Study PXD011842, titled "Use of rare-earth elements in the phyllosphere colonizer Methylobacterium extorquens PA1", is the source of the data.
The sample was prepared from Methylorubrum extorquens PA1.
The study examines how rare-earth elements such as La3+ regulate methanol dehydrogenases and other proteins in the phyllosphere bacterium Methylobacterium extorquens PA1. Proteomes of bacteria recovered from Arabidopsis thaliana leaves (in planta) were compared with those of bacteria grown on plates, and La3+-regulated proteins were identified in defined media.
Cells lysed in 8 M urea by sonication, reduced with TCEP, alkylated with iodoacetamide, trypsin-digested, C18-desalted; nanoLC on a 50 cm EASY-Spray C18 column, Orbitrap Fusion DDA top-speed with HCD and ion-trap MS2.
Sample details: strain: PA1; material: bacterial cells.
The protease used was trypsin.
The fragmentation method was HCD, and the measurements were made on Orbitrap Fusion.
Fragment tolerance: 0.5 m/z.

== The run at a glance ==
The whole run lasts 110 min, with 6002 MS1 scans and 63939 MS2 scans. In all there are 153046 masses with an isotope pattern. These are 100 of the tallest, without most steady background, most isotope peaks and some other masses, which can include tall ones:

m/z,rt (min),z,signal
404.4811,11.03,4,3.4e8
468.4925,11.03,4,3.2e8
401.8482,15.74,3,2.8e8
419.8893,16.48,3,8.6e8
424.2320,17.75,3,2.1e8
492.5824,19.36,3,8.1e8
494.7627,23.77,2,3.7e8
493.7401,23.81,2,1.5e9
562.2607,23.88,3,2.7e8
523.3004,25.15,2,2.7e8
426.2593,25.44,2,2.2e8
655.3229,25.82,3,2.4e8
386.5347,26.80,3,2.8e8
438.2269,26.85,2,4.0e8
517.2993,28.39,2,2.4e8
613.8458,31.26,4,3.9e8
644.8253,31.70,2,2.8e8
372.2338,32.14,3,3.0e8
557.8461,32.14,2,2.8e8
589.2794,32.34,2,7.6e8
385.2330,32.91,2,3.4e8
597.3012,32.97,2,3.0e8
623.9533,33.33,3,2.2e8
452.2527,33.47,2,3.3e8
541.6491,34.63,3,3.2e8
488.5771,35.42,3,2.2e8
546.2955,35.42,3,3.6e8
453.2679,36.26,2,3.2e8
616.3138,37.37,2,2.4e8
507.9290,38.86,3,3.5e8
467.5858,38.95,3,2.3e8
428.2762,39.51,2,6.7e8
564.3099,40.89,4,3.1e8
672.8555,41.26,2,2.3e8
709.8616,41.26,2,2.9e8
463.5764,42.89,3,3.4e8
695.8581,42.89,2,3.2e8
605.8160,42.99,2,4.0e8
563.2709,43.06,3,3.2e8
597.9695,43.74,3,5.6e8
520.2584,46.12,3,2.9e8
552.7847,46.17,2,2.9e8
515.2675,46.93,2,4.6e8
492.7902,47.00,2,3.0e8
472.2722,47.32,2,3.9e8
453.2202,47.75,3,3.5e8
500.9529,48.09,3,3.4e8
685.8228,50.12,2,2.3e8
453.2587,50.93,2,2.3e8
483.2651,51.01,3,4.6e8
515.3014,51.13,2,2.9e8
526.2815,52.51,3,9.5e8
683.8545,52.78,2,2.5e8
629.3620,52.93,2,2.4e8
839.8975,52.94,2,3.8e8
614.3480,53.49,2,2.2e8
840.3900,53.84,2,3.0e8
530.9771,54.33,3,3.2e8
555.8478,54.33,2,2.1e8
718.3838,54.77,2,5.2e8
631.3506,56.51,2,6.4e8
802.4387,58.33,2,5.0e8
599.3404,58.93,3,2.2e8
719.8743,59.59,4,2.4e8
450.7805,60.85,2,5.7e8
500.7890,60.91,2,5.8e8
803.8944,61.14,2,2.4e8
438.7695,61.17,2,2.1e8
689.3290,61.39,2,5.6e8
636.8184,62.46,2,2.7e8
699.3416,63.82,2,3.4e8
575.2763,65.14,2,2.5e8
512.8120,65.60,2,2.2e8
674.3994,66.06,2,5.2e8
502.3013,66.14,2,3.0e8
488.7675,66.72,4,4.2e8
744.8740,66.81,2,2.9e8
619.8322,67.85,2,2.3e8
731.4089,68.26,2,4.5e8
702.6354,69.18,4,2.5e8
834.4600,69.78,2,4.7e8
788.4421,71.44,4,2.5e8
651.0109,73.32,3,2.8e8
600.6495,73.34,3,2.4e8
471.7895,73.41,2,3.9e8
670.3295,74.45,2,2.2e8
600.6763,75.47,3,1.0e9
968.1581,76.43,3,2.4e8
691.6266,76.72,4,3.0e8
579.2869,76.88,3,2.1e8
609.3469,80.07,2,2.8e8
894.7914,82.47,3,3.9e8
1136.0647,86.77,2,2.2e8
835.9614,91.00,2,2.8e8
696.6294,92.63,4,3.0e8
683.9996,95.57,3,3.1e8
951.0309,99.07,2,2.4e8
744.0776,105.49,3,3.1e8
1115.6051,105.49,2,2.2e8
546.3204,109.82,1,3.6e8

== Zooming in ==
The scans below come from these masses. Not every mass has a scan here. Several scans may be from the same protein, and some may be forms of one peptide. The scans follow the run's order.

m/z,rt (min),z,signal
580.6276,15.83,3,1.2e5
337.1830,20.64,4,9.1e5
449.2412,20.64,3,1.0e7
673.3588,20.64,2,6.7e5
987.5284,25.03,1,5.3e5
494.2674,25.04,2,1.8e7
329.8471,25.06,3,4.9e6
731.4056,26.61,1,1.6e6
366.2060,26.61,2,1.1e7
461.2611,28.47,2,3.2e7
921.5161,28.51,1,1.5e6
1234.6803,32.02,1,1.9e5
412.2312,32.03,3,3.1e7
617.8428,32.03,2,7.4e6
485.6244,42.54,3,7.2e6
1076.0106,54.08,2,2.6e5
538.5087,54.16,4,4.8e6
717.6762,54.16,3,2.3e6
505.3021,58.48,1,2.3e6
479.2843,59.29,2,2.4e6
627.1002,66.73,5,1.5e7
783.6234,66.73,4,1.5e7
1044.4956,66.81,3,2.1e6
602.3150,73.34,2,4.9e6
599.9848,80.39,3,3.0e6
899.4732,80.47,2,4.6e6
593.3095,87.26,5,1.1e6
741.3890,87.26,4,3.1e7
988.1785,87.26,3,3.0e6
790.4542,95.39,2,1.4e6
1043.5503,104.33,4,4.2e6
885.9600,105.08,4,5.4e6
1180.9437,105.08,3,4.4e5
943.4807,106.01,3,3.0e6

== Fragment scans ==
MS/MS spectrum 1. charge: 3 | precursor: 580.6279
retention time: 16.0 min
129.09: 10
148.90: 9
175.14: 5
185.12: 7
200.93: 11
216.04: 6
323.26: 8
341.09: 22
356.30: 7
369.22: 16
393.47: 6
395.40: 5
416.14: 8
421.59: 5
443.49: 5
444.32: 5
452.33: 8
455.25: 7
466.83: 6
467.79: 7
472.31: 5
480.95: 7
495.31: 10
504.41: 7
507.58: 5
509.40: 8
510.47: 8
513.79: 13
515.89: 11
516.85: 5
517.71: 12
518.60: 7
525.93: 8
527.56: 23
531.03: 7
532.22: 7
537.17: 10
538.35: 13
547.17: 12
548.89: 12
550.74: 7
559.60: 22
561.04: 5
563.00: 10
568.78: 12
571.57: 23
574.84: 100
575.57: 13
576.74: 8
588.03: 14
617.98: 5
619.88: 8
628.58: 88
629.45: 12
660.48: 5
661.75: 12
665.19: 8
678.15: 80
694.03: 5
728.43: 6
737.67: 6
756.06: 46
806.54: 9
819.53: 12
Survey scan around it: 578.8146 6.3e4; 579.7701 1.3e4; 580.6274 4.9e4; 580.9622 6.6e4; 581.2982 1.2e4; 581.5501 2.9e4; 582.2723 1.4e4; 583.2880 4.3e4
Peaks accounted for: y1 at 175.14 | b4-NH3 at 369.22 | y11 2+ at 547.17 | y12 2+ at 628.58 | y13 2+ at 678.15 | y15 2+ at 756.06 | y16 2+ at 806.54
Putative IDs:
- QTGVVYVRSTGSDASGR [50%]
Source protein: Uncharacterized protein (BK022_21780, A0A1S1P3A8, Methylorubrum extorquens), if the peptide is right

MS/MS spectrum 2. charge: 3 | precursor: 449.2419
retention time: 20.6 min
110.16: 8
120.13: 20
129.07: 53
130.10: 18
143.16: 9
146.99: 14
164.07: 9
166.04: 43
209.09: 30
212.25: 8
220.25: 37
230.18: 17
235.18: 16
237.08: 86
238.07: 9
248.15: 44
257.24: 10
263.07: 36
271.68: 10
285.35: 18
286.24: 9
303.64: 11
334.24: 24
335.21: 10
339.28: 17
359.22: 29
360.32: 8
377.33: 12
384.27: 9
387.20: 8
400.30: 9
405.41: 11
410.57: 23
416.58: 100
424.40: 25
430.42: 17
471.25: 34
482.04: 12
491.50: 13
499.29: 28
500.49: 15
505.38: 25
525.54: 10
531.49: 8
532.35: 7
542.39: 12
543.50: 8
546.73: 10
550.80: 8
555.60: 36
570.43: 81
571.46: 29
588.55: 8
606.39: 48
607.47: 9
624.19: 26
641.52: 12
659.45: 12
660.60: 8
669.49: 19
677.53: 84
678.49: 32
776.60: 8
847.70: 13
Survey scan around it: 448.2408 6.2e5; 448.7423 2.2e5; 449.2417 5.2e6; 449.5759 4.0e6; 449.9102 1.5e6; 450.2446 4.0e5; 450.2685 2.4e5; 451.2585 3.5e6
Peaks accounted for: H immonium at 110.16 | F immonium at 120.13 | y1-H2O at 129.07 | y1 at 146.99 | y2-H2O at 230.18 | b2 at 237.08 | y2 at 248.15 | y6 2+ at 339.28 | y3-H2O at 359.22 | y3 at 377.33 | b3 at 384.27 | y11 3+ at 416.58 | y8 2+ at 424.40 | y9 2+ at 482.04 | b4 at 499.29 | y4 at 505.38 | y10 2+ at 555.60 | b5 at 570.43 | b5 M+1 at 571.46 | y5-H2O at 588.55 | y5 at 606.39 | y5 M+1 at 607.47 | y11 2+ at 624.19 | b6 at 669.49 | y6 at 677.53 | y6 M+1 at 678.49 | y7 at 776.60 | y8 at 847.70
Putative IDs:
- VHFDAVATKETK [99%]
Source protein: Uncharacterized protein (BK022_21780, A0A1S1P3A8, Methylorubrum extorquens)

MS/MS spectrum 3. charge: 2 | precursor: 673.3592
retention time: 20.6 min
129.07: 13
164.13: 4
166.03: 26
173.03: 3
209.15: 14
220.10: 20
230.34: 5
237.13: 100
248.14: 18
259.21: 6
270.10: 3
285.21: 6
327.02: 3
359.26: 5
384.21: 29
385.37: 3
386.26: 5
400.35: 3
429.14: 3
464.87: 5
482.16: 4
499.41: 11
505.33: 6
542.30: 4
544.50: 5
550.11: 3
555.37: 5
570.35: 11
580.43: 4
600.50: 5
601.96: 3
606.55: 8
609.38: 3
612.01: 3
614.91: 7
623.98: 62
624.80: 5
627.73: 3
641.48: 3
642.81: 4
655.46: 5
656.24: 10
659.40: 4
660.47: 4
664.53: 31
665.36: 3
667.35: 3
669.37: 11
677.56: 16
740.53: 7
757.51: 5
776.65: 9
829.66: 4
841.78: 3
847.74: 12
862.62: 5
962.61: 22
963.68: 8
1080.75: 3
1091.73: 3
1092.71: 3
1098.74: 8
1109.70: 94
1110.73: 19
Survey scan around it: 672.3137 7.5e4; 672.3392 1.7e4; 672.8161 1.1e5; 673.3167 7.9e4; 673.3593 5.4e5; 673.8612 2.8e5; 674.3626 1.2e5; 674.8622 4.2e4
The same neutral mass as scan 2, in a different charge state and at about the same time. Shared peaks include scan 2's y2, y4, y5, y6, y7, y8, y10 2+ and y11 2+.
Peaks accounted for: y1-H2O at 129.07 | a2 at 209.15 | y2-H2O at 230.34 | b2 at 237.13 | y2 at 248.14 | y3-H2O at 359.26 | b3 at 384.21 | b3 M+1 at 385.37 | b4 at 499.41 | y4 at 505.33 | a5 at 542.30 | y10 2+ at 555.37 | b5 at 570.35 | y5 at 606.55 | y11 2+ at 623.98 | a6 at 641.48 | y6-H2O at 659.40 | precursor-H2O 2+ at 664.53 | b6 at 669.37 | y6 at 677.56 | b7 at 740.53 | y7 at 776.65 | y8-H2O at 829.66 | y8 at 847.74 | y9 at 962.61 | y9 M+1 at 963.68 | b10-H2O at 1080.75 | y10-H2O at 1091.73 | b10 at 1098.74 | y10 at 1109.70 | y10 M+1 at 1110.73
Putative IDs:
- VHFDAVATKETK [99%]
Source protein: Uncharacterized protein (BK022_21780, A0A1S1P3A8, Methylorubrum extorquens)

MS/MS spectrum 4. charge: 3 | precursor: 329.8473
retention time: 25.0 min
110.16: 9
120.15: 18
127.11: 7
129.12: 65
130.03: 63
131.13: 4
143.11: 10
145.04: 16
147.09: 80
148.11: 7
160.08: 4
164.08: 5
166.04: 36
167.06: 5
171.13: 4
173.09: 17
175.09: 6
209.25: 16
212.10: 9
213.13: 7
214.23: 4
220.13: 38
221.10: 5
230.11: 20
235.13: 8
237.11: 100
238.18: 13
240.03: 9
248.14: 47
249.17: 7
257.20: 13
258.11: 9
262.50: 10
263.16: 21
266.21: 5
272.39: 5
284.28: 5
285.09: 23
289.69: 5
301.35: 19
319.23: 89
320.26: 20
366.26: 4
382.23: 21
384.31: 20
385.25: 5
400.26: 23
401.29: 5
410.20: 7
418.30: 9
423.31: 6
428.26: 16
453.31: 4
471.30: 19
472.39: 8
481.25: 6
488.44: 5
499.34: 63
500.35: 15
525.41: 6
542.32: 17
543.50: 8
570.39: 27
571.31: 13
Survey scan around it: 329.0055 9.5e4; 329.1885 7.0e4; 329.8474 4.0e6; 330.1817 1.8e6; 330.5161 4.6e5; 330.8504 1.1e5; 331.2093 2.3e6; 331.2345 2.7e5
Relative to scan 3, this peptide measures about 358.18 Da lighter. Recurring here: scan 3's b2, b3, b4, b5 and y2. Shifted by that mass: scan 3's y4 to 147.09 (y1 here), y6 to 319.23 (y3 here), y7 to 418.30 (y4 here).
Peaks accounted for: H immonium at 110.16 | F immonium at 120.15 | y1-H2O at 129.12 | y1 at 147.09 | a2 at 209.25 | b2 at 237.11 | y2 at 248.14 | y3 at 319.23 | b3-H2O at 366.26 | b3 at 384.31 | b3 M+1 at 385.25 | y4 at 418.30 | b4 at 499.34 | b4 M+1 at 500.35 | b5 at 570.39 | b5 M+1 at 571.31
Putative IDs:
- VHFDAVATK [99%]
Source protein: Uncharacterized protein (BK022_21780, A0A1S1P3A8, Methylorubrum extorquens)

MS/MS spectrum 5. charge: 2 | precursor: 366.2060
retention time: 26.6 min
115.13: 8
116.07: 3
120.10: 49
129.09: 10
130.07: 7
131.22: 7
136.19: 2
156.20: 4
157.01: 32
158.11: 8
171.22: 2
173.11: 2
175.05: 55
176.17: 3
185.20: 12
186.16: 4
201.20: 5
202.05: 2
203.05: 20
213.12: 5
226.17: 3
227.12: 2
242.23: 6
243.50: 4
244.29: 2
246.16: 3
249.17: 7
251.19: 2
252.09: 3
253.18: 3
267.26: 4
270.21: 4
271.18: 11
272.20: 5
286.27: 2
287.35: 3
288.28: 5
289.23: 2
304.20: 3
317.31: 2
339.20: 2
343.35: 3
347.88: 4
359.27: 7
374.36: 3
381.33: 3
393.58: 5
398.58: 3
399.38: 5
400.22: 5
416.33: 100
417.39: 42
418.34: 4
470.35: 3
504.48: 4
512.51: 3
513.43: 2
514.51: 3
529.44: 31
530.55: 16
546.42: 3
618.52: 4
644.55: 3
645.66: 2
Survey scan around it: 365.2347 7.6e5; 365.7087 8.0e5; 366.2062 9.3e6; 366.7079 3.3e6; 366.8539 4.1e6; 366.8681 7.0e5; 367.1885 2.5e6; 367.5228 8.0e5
Peaks accounted for: a2 or y1 at 175.05 | b2-H2O at 185.20 | b2 at 203.05 | y2-H2O at 270.21 | y2-NH3 at 271.18 | y3 at 359.27 | y4 at 416.33 | y5 at 529.44
Putative IDs:
- SDIGALR [99%]
Source protein: Uncharacterized protein (BK022_21780, A0A1S1P3A8, Methylorubrum extorquens)

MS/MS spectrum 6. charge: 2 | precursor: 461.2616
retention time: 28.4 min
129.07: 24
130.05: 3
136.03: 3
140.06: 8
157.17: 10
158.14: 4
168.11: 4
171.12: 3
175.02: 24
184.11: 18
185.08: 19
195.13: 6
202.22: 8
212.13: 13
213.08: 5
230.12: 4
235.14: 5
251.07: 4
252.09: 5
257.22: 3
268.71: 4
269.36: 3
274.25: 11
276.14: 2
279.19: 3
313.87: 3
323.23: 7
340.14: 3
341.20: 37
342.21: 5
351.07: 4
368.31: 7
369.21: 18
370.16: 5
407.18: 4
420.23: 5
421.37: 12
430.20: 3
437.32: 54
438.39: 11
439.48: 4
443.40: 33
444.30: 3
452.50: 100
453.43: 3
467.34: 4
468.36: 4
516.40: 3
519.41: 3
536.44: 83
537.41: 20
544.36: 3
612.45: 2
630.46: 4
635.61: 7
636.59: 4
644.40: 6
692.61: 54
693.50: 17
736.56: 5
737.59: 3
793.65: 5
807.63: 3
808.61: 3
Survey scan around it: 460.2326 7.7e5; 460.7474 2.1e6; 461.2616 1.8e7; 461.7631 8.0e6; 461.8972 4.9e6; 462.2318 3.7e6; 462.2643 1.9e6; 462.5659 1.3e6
Peaks accounted for: Y immonium at 136.03 | y1-H2O at 157.17 | y1 at 175.02 | a2 at 202.22 | b2-H2O at 212.13 | b2 at 230.12 | y2-NH3 at 257.22 | y2 at 274.25 | b4-H2O at 368.31 | b4-NH3 at 369.21 | b4-NH3 M+1 at 370.16 | y3 at 437.32 | y3 M+1 at 438.39 | precursor-H2O 2+ at 452.50 | b5-H2O at 467.34 | b5-NH3 at 468.36 | y4-NH3 at 519.41 | y4 at 536.44 | y4 M+1 at 537.41 | b6-H2O at 630.46 | y5 at 635.61 | y5 M+1 at 636.59 | y6 at 692.61 | y6 M+1 at 693.50 | y7 at 793.65
Putative IDs:
- QTGVVYVR [99%]
Source protein: Uncharacterized protein (BK022_21780, A0A1S1P3A8, Methylorubrum extorquens)

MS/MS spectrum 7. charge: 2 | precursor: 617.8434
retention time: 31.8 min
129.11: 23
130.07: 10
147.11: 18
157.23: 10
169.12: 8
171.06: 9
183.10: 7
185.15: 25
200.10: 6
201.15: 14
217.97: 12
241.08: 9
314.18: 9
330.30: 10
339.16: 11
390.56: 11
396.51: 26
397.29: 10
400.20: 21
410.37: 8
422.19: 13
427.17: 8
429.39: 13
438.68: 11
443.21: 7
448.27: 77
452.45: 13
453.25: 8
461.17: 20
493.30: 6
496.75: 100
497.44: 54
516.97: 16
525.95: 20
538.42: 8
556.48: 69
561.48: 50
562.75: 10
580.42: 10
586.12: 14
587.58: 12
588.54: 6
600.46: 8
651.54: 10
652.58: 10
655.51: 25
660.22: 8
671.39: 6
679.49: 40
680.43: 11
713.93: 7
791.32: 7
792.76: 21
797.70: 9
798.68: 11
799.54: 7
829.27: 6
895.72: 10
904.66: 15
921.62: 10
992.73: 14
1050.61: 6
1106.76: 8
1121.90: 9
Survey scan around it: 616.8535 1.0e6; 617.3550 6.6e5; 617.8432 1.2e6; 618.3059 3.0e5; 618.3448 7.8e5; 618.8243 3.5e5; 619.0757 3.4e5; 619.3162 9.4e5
Peaks accounted for: y1 at 147.11 | a2 at 157.23 | b2 at 185.15 | y2-H2O at 200.10 | y2-NH3 at 201.15 | b3 at 314.18 | b4 at 443.21 | y9 2+ at 525.95 | y5 at 556.48 | y10 2+ at 561.48 | b5 at 580.42 | y6 at 655.51 | b6 at 679.49 | b6 M+1 at 680.43 | y7 at 792.76 | b8 or y8-NH3 at 904.66 | y8 at 921.62 | y9 at 1050.61 | y10 at 1121.90
Putative IDs:
- IAEEHVPQLAK [99%]
Source protein: Uncharacterized protein (BK022_21780, A0A1S1P3A8, Methylorubrum extorquens)

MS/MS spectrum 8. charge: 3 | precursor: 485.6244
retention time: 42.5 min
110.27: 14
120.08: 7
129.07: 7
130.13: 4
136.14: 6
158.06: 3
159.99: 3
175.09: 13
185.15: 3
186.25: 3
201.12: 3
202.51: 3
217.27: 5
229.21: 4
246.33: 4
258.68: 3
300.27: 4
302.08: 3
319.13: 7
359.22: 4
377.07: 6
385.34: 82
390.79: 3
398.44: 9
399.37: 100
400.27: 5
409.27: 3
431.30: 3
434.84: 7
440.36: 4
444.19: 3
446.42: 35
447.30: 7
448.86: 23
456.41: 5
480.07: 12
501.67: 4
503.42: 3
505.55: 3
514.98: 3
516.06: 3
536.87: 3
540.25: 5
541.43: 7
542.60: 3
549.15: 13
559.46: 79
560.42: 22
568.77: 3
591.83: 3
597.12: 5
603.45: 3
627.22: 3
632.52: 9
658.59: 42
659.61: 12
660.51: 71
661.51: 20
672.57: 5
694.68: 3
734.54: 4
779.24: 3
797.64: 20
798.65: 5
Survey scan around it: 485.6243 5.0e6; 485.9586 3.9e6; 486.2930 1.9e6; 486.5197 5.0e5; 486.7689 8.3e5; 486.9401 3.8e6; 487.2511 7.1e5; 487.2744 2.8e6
Peaks accounted for: H immonium at 110.27 | Y immonium at 136.14 | y1 at 175.09 | y2-NH3 at 229.21 | y2 at 246.33 | y7 2+ at 398.44 | b7 2+ at 399.37 | y4 at 446.42 | y4 M+1 at 447.30 | b8 2+ at 448.86 | precursor-H2O 3+ at 480.07 | b9 2+ at 505.55 | y10 2+ at 536.87 | y5-H2O at 541.43 | y5-H2O M+1 at 542.60 | b10 2+ at 549.15 | y5 at 559.46 | y5 M+1 at 560.42 | b5 at 603.45 | y6 at 658.59 | y6 M+1 at 659.61 | b6 at 660.51 | b6 M+1 at 661.51 | b7 at 797.64 | b7 M+1 at 798.65
Putative IDs:
- RLIYGGHVISLAR [98%]
Source protein: Uncharacterized protein (BK022_21780, A0A1S1P3A8, Methylorubrum extorquens)

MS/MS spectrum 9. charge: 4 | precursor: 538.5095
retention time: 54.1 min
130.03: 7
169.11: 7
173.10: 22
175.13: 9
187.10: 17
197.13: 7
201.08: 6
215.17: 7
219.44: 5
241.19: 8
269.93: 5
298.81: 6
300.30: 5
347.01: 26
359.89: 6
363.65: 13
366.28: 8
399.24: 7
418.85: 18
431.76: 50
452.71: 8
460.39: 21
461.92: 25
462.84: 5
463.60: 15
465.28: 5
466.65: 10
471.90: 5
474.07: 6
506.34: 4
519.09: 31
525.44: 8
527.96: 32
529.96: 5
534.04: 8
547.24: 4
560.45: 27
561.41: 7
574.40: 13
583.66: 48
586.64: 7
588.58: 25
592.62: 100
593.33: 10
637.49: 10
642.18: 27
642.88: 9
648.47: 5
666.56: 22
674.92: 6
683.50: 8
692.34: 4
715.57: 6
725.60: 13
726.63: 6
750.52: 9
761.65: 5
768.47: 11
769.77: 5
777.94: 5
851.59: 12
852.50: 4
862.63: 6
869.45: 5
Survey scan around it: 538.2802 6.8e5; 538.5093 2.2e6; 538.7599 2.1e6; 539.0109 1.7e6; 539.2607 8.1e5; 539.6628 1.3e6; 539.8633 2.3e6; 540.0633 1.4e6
Peaks accounted for: y1 at 175.13 | y6 2+ at 363.65 | b3 at 366.28 | y4 at 460.39 | y8 2+ at 463.60 | b4 at 465.28 | y9 2+ at 527.96 | y10-H2O 2+ at 583.66 | y5 at 588.58 | y10 2+ at 592.62 | b6 at 637.49 | y11 2+ at 642.18 | y6 at 725.60 | y6 M+1 at 726.63 | b7-H2O at 750.52 | b7 at 768.47 | b8-H2O at 851.59 | b8-H2O M+1 at 852.50 | b8 at 869.45
Putative IDs:
- IDHVDGMTVEEAEHQIATR [99%]
Source protein: Uncharacterized protein (BK022_21780, A0A1S1P3A8, Methylorubrum extorquens)

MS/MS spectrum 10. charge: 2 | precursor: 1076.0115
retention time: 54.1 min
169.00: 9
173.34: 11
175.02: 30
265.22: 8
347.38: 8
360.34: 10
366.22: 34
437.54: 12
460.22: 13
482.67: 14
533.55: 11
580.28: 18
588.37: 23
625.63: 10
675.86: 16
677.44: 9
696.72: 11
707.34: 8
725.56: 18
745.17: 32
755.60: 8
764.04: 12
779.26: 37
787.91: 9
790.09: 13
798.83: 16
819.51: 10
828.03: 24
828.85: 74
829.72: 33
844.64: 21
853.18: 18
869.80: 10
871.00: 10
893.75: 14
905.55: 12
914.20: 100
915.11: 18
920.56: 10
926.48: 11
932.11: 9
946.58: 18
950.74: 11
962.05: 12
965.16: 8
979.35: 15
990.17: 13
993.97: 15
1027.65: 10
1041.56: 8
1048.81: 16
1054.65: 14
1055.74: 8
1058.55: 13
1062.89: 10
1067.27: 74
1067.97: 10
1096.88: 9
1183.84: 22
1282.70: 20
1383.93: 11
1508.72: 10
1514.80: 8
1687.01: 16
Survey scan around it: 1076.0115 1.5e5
Same neutral mass as scan 9, in a different charge state and at about the same time. The peaks in common include that scan's b3, y1, y4, y5 and y6.
Peaks accounted for: y1 at 175.02 | y3 at 347.38 | b3 at 366.22 | y4 at 460.22 | b5 at 580.28 | y5 at 588.37 | y6-H2O at 707.34 | y6 at 725.56 | y16 2+ at 893.75 | y17 2+ at 962.05 | y9 at 1054.65 | y9 M+1 at 1055.74 | precursor-H2O 2+ at 1067.27 | y10 at 1183.84 | y11 at 1282.70 | y12 at 1383.93 | y13 at 1514.80 | y15 at 1687.01
Putative IDs:
- IDHVDGMTVEEAEHQIATR [99%]
Source protein: Uncharacterized protein (BK022_21780, A0A1S1P3A8, Methylorubrum extorquens)

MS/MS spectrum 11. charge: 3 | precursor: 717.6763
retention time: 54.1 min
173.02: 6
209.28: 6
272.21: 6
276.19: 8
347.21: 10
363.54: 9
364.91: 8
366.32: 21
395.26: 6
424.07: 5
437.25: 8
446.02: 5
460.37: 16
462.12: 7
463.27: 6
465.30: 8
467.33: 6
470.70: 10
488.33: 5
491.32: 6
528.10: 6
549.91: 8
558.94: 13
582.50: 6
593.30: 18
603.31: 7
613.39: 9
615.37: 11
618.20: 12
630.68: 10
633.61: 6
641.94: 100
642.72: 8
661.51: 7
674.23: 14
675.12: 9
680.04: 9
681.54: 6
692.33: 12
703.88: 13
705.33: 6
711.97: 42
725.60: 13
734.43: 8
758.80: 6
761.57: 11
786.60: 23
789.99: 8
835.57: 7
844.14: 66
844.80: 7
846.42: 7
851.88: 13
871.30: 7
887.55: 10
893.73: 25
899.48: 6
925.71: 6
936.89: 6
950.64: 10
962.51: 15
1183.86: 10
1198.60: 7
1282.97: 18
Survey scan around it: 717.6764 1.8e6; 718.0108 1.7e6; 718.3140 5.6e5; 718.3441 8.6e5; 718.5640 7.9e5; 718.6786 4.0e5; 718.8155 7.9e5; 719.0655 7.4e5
The same neutral mass as scan 10, at another charge and at about the same time. Shared peaks include scan 10's b3, y3, y4, y6, y10, y11 and y16 2+.
Peaks accounted for: y2 at 276.19 | y3 at 347.21 | y6 2+ at 363.54 | b3 at 366.32 | y4 at 460.37 | y12 3+ at 462.12 | b4 at 465.30 | y9 2+ at 528.10 | y11 2+ or y17 3+ at 641.94 | y12 2+ at 692.33 | precursor-H2O 3+ at 711.97 | y6 at 725.60 | y14 2+ at 786.60 | y15 2+ at 844.14 | b15 2+ at 846.42 | y16 2+ at 893.73 | y8 at 925.71 | b9-H2O at 950.64 | y10 at 1183.86 | y11 at 1282.97
Putative IDs:
- IDHVDGMTVEEAEHQIATR [99%]
Source protein: Uncharacterized protein (BK022_21780, A0A1S1P3A8, Methylorubrum extorquens)

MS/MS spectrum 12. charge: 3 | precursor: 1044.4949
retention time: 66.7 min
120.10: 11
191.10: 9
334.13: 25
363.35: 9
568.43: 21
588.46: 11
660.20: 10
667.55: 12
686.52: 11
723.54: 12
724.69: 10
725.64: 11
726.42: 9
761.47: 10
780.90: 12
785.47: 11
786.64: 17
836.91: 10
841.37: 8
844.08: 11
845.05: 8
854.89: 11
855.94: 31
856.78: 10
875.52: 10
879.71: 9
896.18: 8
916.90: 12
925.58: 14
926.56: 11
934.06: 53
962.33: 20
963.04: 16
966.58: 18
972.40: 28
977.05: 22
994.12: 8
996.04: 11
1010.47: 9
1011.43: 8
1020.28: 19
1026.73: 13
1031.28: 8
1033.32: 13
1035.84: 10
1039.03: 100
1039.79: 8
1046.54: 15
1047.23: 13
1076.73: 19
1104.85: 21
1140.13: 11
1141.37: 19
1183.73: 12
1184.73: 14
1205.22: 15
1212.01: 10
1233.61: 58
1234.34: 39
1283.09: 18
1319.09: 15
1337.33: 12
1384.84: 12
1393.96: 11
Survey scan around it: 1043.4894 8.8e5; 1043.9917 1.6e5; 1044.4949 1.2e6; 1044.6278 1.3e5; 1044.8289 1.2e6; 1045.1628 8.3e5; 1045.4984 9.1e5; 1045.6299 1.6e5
Relative to scan 10, this peptide measures about 980.45 Da heavier. Shared peaks include scan 10's y5, y6, y10 and y17 2+.
Peaks accounted for: F immonium at 120.10 | b3 at 334.13 | b5 at 568.43 | y5 at 588.46 | b6 at 667.55 | b13 2+ at 723.54 | y6 at 725.64 | b14 2+ at 780.90 | y14 2+ at 786.64 | y15 2+ at 844.08 | y8 or b17 2+ at 925.58 | y17 2+ at 962.33 | y10 at 1183.73
Putative IDs:
- FADYAVGEKIDHVDGMTVEEAEHQIATR [99%]
Source protein: Uncharacterized protein (BK022_21780, A0A1S1P3A8, Methylorubrum extorquens)

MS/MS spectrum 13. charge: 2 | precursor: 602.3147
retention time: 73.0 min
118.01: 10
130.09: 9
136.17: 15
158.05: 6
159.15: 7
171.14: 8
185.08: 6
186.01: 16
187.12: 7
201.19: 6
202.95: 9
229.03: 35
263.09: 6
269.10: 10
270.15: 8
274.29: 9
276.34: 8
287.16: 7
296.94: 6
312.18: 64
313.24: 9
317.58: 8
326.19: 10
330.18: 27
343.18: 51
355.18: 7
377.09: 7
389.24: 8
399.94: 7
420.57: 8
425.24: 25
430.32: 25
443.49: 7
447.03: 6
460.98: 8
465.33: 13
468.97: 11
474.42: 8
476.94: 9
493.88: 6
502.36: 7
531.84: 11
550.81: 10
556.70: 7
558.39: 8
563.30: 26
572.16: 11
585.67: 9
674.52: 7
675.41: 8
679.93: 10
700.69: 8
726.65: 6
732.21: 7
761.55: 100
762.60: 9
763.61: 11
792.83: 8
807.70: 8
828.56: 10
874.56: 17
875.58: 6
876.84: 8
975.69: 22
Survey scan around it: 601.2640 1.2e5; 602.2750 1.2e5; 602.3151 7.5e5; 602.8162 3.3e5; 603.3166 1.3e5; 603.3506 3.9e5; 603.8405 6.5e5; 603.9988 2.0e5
Peaks accounted for: none
Putative IDs: unassigned

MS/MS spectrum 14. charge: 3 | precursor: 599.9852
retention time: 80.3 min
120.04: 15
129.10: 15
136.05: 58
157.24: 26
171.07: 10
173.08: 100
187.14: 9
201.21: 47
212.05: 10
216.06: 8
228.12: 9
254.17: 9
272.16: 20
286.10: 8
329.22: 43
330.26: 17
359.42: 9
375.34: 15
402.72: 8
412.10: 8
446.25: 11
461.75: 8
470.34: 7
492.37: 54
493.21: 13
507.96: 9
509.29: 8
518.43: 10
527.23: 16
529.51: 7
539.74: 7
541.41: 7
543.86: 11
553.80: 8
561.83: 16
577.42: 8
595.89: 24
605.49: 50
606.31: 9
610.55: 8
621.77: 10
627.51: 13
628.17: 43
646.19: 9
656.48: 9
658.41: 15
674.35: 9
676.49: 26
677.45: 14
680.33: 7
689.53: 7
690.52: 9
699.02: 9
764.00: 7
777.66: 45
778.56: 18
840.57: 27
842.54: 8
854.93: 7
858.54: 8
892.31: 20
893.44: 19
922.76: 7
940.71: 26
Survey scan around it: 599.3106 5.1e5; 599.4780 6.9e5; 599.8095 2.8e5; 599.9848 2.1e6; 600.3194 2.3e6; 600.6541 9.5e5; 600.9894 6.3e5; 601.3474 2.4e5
Peaks accounted for: Y immonium at 136.05 | y1-H2O at 157.24 | a2 at 173.08 | b2 at 201.21 | y2-H2O at 254.17 | y2 at 272.16 | y3 at 329.22 | y4 at 492.37 | y4 M+1 at 493.21 | b11 2+ at 561.83 | y5 at 605.49 | y5 M+1 at 606.31 | b7-H2O at 656.48 | y6-H2O at 658.41 | b7 at 674.35 | y6 at 676.49 | y6 M+1 at 677.45 | y13-H2O 2+ at 689.53 | b15 2+ at 764.00 | y7 at 777.66 | y7 M+1 at 778.56 | b9 at 858.54 | y8 at 940.71
Putative IDs:
- TVTTGDVALYTALYGPR [99%]
Source protein: Uncharacterized protein (BK022_21780, A0A1S1P3A8, Methylorubrum extorquens)

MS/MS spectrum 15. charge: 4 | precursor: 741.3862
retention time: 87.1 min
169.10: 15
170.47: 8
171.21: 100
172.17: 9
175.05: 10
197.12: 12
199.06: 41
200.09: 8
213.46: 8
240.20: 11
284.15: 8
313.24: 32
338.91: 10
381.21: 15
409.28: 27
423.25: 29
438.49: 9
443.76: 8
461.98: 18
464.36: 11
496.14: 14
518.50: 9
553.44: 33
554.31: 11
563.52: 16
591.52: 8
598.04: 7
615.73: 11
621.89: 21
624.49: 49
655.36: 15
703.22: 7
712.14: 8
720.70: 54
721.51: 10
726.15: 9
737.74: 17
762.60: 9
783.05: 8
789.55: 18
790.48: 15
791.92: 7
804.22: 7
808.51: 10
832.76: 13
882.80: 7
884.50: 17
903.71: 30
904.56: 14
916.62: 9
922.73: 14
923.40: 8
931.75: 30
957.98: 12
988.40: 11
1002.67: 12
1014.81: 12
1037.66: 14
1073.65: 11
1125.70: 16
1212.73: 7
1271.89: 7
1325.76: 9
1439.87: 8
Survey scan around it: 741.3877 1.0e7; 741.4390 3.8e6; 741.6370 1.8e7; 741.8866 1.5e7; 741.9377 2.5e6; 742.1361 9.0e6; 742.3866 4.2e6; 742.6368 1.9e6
Peaks accounted for: a2 at 171.21 | y1 at 175.05 | b2 at 199.06 | b3 at 313.24 | y3 at 409.28 | y9 2+ at 461.98 | b5-NH3 at 464.36 | y5 at 553.44 | y5 M+1 at 554.31 | y6 at 624.49 | y14 2+ at 720.70 | y7 at 737.74 | b15 2+ or b8-H2O at 762.60 | y8 at 808.51 | y26 3+ at 884.50 | y18 2+ at 931.75 | y19 2+ at 988.40 | y20-H2O 2+ at 1014.81 | y10 at 1037.66 | a11 at 1073.65 | y12 at 1271.89 | y26 2+ or y13-NH3 at 1325.76 | y14 at 1439.87
Putative IDs:
- VVNPADLAHALPPLDPAAYDNALAGSPHR [99%]
Source protein: Uncharacterized protein (BK022_21780, A0A1S1P3A8, Methylorubrum extorquens)

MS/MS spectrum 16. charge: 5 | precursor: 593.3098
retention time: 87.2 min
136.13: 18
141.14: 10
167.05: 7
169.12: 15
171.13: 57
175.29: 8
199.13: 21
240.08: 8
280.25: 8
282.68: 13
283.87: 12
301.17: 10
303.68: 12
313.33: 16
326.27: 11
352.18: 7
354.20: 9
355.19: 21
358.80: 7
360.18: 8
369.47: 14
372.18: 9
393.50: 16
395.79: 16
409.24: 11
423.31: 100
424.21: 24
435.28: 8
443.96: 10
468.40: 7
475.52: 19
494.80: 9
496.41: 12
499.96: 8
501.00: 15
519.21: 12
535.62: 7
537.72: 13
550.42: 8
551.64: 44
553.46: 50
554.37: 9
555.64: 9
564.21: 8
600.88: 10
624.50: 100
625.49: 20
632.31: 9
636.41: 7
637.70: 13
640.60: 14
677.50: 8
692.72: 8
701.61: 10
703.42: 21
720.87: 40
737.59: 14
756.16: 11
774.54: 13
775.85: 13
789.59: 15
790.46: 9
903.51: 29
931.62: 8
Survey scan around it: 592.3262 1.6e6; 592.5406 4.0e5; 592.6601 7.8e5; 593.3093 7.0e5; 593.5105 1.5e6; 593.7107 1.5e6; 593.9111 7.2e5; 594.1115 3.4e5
Same neutral mass as scan 15, in a different charge state and at about the same time. Shared peaks include that scan's b3, y1, y3, y5, y6, y7 and y18 2+.
Peaks accounted for: Y immonium at 136.13 | y1 at 175.29 | b3 at 313.33 | y7 2+ at 369.47 | y3 at 409.24 | y4 at 496.41 | b11 2+ at 551.64 | y5 at 553.46 | y5 M+1 at 554.37 | y6 at 624.50 | y6 M+1 at 625.49 | y12 2+ at 636.41 | y7 at 737.59 | y18 2+ at 931.62
Putative IDs:
- VVNPADLAHALPPLDPAAYDNALAGSPHR [99%]
Source protein: Uncharacterized protein (BK022_21780, A0A1S1P3A8, Methylorubrum extorquens)

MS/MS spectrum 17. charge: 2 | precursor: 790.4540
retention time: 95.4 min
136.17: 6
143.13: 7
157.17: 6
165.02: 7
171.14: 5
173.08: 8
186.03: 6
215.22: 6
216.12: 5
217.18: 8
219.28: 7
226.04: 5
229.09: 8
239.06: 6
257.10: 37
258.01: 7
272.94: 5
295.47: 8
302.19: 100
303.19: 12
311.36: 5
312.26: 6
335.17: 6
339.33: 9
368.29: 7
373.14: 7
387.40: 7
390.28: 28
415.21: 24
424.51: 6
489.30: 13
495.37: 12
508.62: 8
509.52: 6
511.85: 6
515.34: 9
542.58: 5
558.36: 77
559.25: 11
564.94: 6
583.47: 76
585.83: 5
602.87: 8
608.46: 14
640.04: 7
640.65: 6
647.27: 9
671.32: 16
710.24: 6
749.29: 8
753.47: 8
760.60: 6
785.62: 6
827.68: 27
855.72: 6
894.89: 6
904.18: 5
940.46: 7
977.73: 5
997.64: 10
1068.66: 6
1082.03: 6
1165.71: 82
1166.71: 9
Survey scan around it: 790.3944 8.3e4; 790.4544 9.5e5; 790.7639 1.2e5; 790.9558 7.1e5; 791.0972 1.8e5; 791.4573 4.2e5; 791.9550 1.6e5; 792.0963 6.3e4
Peaks accounted for: none
Putative IDs: none found

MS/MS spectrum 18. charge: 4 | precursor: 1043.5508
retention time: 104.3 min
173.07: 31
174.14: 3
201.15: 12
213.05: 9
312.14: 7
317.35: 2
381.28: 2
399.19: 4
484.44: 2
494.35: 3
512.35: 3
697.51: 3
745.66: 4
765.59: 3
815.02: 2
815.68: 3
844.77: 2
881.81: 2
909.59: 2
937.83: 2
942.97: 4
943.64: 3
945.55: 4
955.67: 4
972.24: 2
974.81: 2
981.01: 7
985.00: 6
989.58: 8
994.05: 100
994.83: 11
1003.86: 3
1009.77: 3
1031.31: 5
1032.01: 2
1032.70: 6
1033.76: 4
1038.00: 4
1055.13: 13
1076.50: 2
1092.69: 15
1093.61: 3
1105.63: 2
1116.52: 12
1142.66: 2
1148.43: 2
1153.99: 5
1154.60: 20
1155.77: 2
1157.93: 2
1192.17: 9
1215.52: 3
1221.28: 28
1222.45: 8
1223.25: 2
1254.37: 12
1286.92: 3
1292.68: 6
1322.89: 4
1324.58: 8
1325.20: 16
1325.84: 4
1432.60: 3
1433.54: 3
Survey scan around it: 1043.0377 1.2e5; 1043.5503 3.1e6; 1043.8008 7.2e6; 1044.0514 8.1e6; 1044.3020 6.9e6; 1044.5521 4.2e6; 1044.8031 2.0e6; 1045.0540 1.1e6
Peaks accounted for: a2 at 173.07 | b2 at 201.15 | y3 at 317.35 | b5-H2O at 494.35 | y7 at 745.66 | y9 at 945.55 | y10 at 1032.70 | y10 M+1 at 1033.76 | b21-H2O 2+ at 1055.13 | y31 3+ at 1092.69 | y24 2+ at 1286.92 | y38 3+ at 1324.58
Putative IDs:
- TVPDVSLNALANLGYAEGGFHRPVYPGETLSTVSEVIGLK [90%]
Source protein: Uncharacterized protein (BK022_21780, A0A1S1P3A8, Methylorubrum extorquens)

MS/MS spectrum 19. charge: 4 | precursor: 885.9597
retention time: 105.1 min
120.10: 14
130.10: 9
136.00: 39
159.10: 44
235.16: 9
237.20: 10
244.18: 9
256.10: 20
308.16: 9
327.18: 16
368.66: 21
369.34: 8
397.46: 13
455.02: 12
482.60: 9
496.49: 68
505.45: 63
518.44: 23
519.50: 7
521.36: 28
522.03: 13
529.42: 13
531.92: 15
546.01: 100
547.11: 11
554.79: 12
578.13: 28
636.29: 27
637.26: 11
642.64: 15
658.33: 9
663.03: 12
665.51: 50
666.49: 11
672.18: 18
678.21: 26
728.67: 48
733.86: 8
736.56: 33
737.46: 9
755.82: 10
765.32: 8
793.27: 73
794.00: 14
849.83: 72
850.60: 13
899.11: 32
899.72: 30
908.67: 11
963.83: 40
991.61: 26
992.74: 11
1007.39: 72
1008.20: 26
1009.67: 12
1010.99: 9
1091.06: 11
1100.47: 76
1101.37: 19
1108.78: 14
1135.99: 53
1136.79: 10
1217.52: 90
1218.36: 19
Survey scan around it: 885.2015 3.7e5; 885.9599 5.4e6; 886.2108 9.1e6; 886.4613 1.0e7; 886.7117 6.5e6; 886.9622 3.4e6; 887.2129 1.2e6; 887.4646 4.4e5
Peaks accounted for: F immonium at 120.10 | Y immonium at 136.00 | W immonium at 159.10 | b2 at 237.20 | b3 at 308.16 | b8 2+ at 397.46 | b9 2+ at 455.02 | b10 2+ at 505.45 | b5 at 518.44 | b5 M+1 at 519.50 | y10 2+ at 521.36 | y5 at 529.42 | y11 2+ at 578.13 | y12 2+ at 642.64 | b6 at 665.51 | b6 M+1 at 666.49 | b13 2+ or y19 3+ at 672.18 | y13 2+ at 678.21 | y14 2+ at 728.67 | y20 3+ at 733.86 | b7 at 736.56 | b7 M+1 at 737.46 | b14 2+ at 765.32 | y15 2+ or b8 at 793.27 | y16 2+ at 849.83 | y17 2+ at 899.11 | b9 at 908.67 | y18 2+ at 963.83 | b10-H2O at 991.61 | b10-H2O M+1 at 992.74 | y19 2+ at 1007.39 | b10 at 1009.67 | y20 2+ at 1100.47 | b11 at 1108.78 | y21 2+ at 1135.99 | y22 2+ at 1217.52
Putative IDs:
- HVAPLFAGDTVYAWSEVLETAELPGRSDIGALR [99%]
Source protein: Uncharacterized protein (BK022_21780, A0A1S1P3A8, Methylorubrum extorquens)

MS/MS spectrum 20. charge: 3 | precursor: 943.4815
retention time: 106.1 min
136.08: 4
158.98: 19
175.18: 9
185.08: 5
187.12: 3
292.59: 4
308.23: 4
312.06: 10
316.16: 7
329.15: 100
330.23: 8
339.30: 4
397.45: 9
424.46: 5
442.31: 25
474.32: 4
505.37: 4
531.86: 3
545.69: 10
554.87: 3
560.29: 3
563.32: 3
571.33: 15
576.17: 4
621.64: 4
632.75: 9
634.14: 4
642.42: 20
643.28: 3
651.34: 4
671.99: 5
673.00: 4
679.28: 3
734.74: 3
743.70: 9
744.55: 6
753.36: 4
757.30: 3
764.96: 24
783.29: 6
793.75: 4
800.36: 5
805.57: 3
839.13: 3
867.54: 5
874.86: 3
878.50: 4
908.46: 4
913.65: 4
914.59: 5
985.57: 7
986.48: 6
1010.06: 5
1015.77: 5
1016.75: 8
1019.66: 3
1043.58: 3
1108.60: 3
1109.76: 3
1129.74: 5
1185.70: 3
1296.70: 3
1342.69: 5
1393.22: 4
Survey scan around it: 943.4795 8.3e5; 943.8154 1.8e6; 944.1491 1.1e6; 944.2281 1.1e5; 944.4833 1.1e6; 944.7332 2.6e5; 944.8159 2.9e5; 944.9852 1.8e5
Relative to scan 19, the neutral mass is about 712.39 Da lighter. Shared peaks include scan 19's b3, b8 2+, b9, b10 2+, b11 and b14 2+.
Peaks accounted for: Y immonium at 136.08 | W immonium at 158.98 | y1 at 175.18 | b3 at 308.23 | y3 at 329.15 | b8 2+ at 397.45 | y4 at 442.31 | b10 2+ at 505.37 | b11 2+ at 554.87 | y5 at 571.33 | y6 at 642.42 | y6 M+1 at 643.28 | b13 2+ at 671.99 | y13 2+ at 743.70 | b14 2+ at 764.96 | b9 at 908.46 | y9 at 985.57 | b19 2+ at 1043.58 | b11 at 1108.60 | b21 2+ at 1129.74 | y24 2+ at 1296.70 | b13 at 1342.69
Putative IDs:
- HVAPLFAGDTVYAWSEVLETAELPGR [99%]
Source protein: Uncharacterized protein (BK022_21780, A0A1S1P3A8, Methylorubrum extorquens)

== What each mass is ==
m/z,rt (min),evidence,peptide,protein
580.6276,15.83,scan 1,QTGVVYVRSTGSDASGR (only a guess),"Uncharacterized protein (A0A1S1P3A8), if the peptide is right"
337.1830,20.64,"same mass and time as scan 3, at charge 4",VHFDAVATKETK,Uncharacterized protein (A0A1S1P3A8)
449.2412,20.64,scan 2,VHFDAVATKETK,Uncharacterized protein (A0A1S1P3A8)
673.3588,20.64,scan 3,VHFDAVATKETK,Uncharacterized protein (A0A1S1P3A8)
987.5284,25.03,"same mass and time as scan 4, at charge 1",VHFDAVATK,Uncharacterized protein (A0A1S1P3A8)
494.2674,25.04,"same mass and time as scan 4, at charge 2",VHFDAVATK,Uncharacterized protein (A0A1S1P3A8)
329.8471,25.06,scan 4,VHFDAVATK,Uncharacterized protein (A0A1S1P3A8)
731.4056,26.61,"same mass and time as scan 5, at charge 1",SDIGALR,Uncharacterized protein (A0A1S1P3A8)
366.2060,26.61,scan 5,SDIGALR,Uncharacterized protein (A0A1S1P3A8)
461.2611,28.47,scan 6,QTGVVYVR,Uncharacterized protein (A0A1S1P3A8)
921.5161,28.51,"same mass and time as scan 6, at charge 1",QTGVVYVR,Uncharacterized protein (A0A1S1P3A8)
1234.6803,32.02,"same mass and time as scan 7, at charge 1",IAEEHVPQLAK,Uncharacterized protein (A0A1S1P3A8)
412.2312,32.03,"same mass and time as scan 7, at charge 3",IAEEHVPQLAK,Uncharacterized protein (A0A1S1P3A8)
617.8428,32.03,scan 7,IAEEHVPQLAK,Uncharacterized protein (A0A1S1P3A8)
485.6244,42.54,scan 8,RLIYGGHVISLAR,Uncharacterized protein (A0A1S1P3A8)
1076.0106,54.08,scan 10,IDHVDGMTVEEAEHQIATR,Uncharacterized protein (A0A1S1P3A8)
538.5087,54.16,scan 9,IDHVDGMTVEEAEHQIATR,Uncharacterized protein (A0A1S1P3A8)
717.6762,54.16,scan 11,IDHVDGMTVEEAEHQIATR,Uncharacterized protein (A0A1S1P3A8)
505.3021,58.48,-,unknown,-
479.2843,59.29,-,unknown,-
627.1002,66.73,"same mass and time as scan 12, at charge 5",FADYAVGEKIDHVDGMTVEEAEHQIATR,Uncharacterized protein (A0A1S1P3A8)
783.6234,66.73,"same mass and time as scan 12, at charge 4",FADYAVGEKIDHVDGMTVEEAEHQIATR,Uncharacterized protein (A0A1S1P3A8)
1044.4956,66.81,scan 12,FADYAVGEKIDHVDGMTVEEAEHQIATR,Uncharacterized protein (A0A1S1P3A8)
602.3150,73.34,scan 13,unknown,-
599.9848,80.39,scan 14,TVTTGDVALYTALYGPR,Uncharacterized protein (A0A1S1P3A8)
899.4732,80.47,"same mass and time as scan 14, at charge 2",TVTTGDVALYTALYGPR,Uncharacterized protein (A0A1S1P3A8)
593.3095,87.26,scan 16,VVNPADLAHALPPLDPAAYDNALAGSPHR,Uncharacterized protein (A0A1S1P3A8)
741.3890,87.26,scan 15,VVNPADLAHALPPLDPAAYDNALAGSPHR,Uncharacterized protein (A0A1S1P3A8)
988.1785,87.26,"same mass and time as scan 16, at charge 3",VVNPADLAHALPPLDPAAYDNALAGSPHR,Uncharacterized protein (A0A1S1P3A8)
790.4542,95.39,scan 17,unknown,-
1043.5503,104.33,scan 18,TVPDVSLNALANLGYAEGGFHRPVYPGETLSTVSEVIGLK,Uncharacterized protein (A0A1S1P3A8)
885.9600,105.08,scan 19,HVAPLFAGDTVYAWSEVLETAELPGRSDIGALR,Uncharacterized protein (A0A1S1P3A8)
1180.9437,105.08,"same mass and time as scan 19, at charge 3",HVAPLFAGDTVYAWSEVLETAELPGRSDIGALR,Uncharacterized protein (A0A1S1P3A8)
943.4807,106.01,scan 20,HVAPLFAGDTVYAWSEVLETAELPGR,Uncharacterized protein (A0A1S1P3A8)

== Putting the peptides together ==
- Scans 2, 3, 4, 5, 6, 7, 8, 9, 10, 11, 12, 14, 15, 16, 18, 19 and 20: 13 peptides of Uncharacterized protein (BK022_21780, A0A1S1P3A8, Methylorubrum extorquens). These scans cover residues 25-41, 74-113, 119-126, 155-222, 230-241, 245-257 and 278-310 of its 348 residues. Scan 1 may belong here too.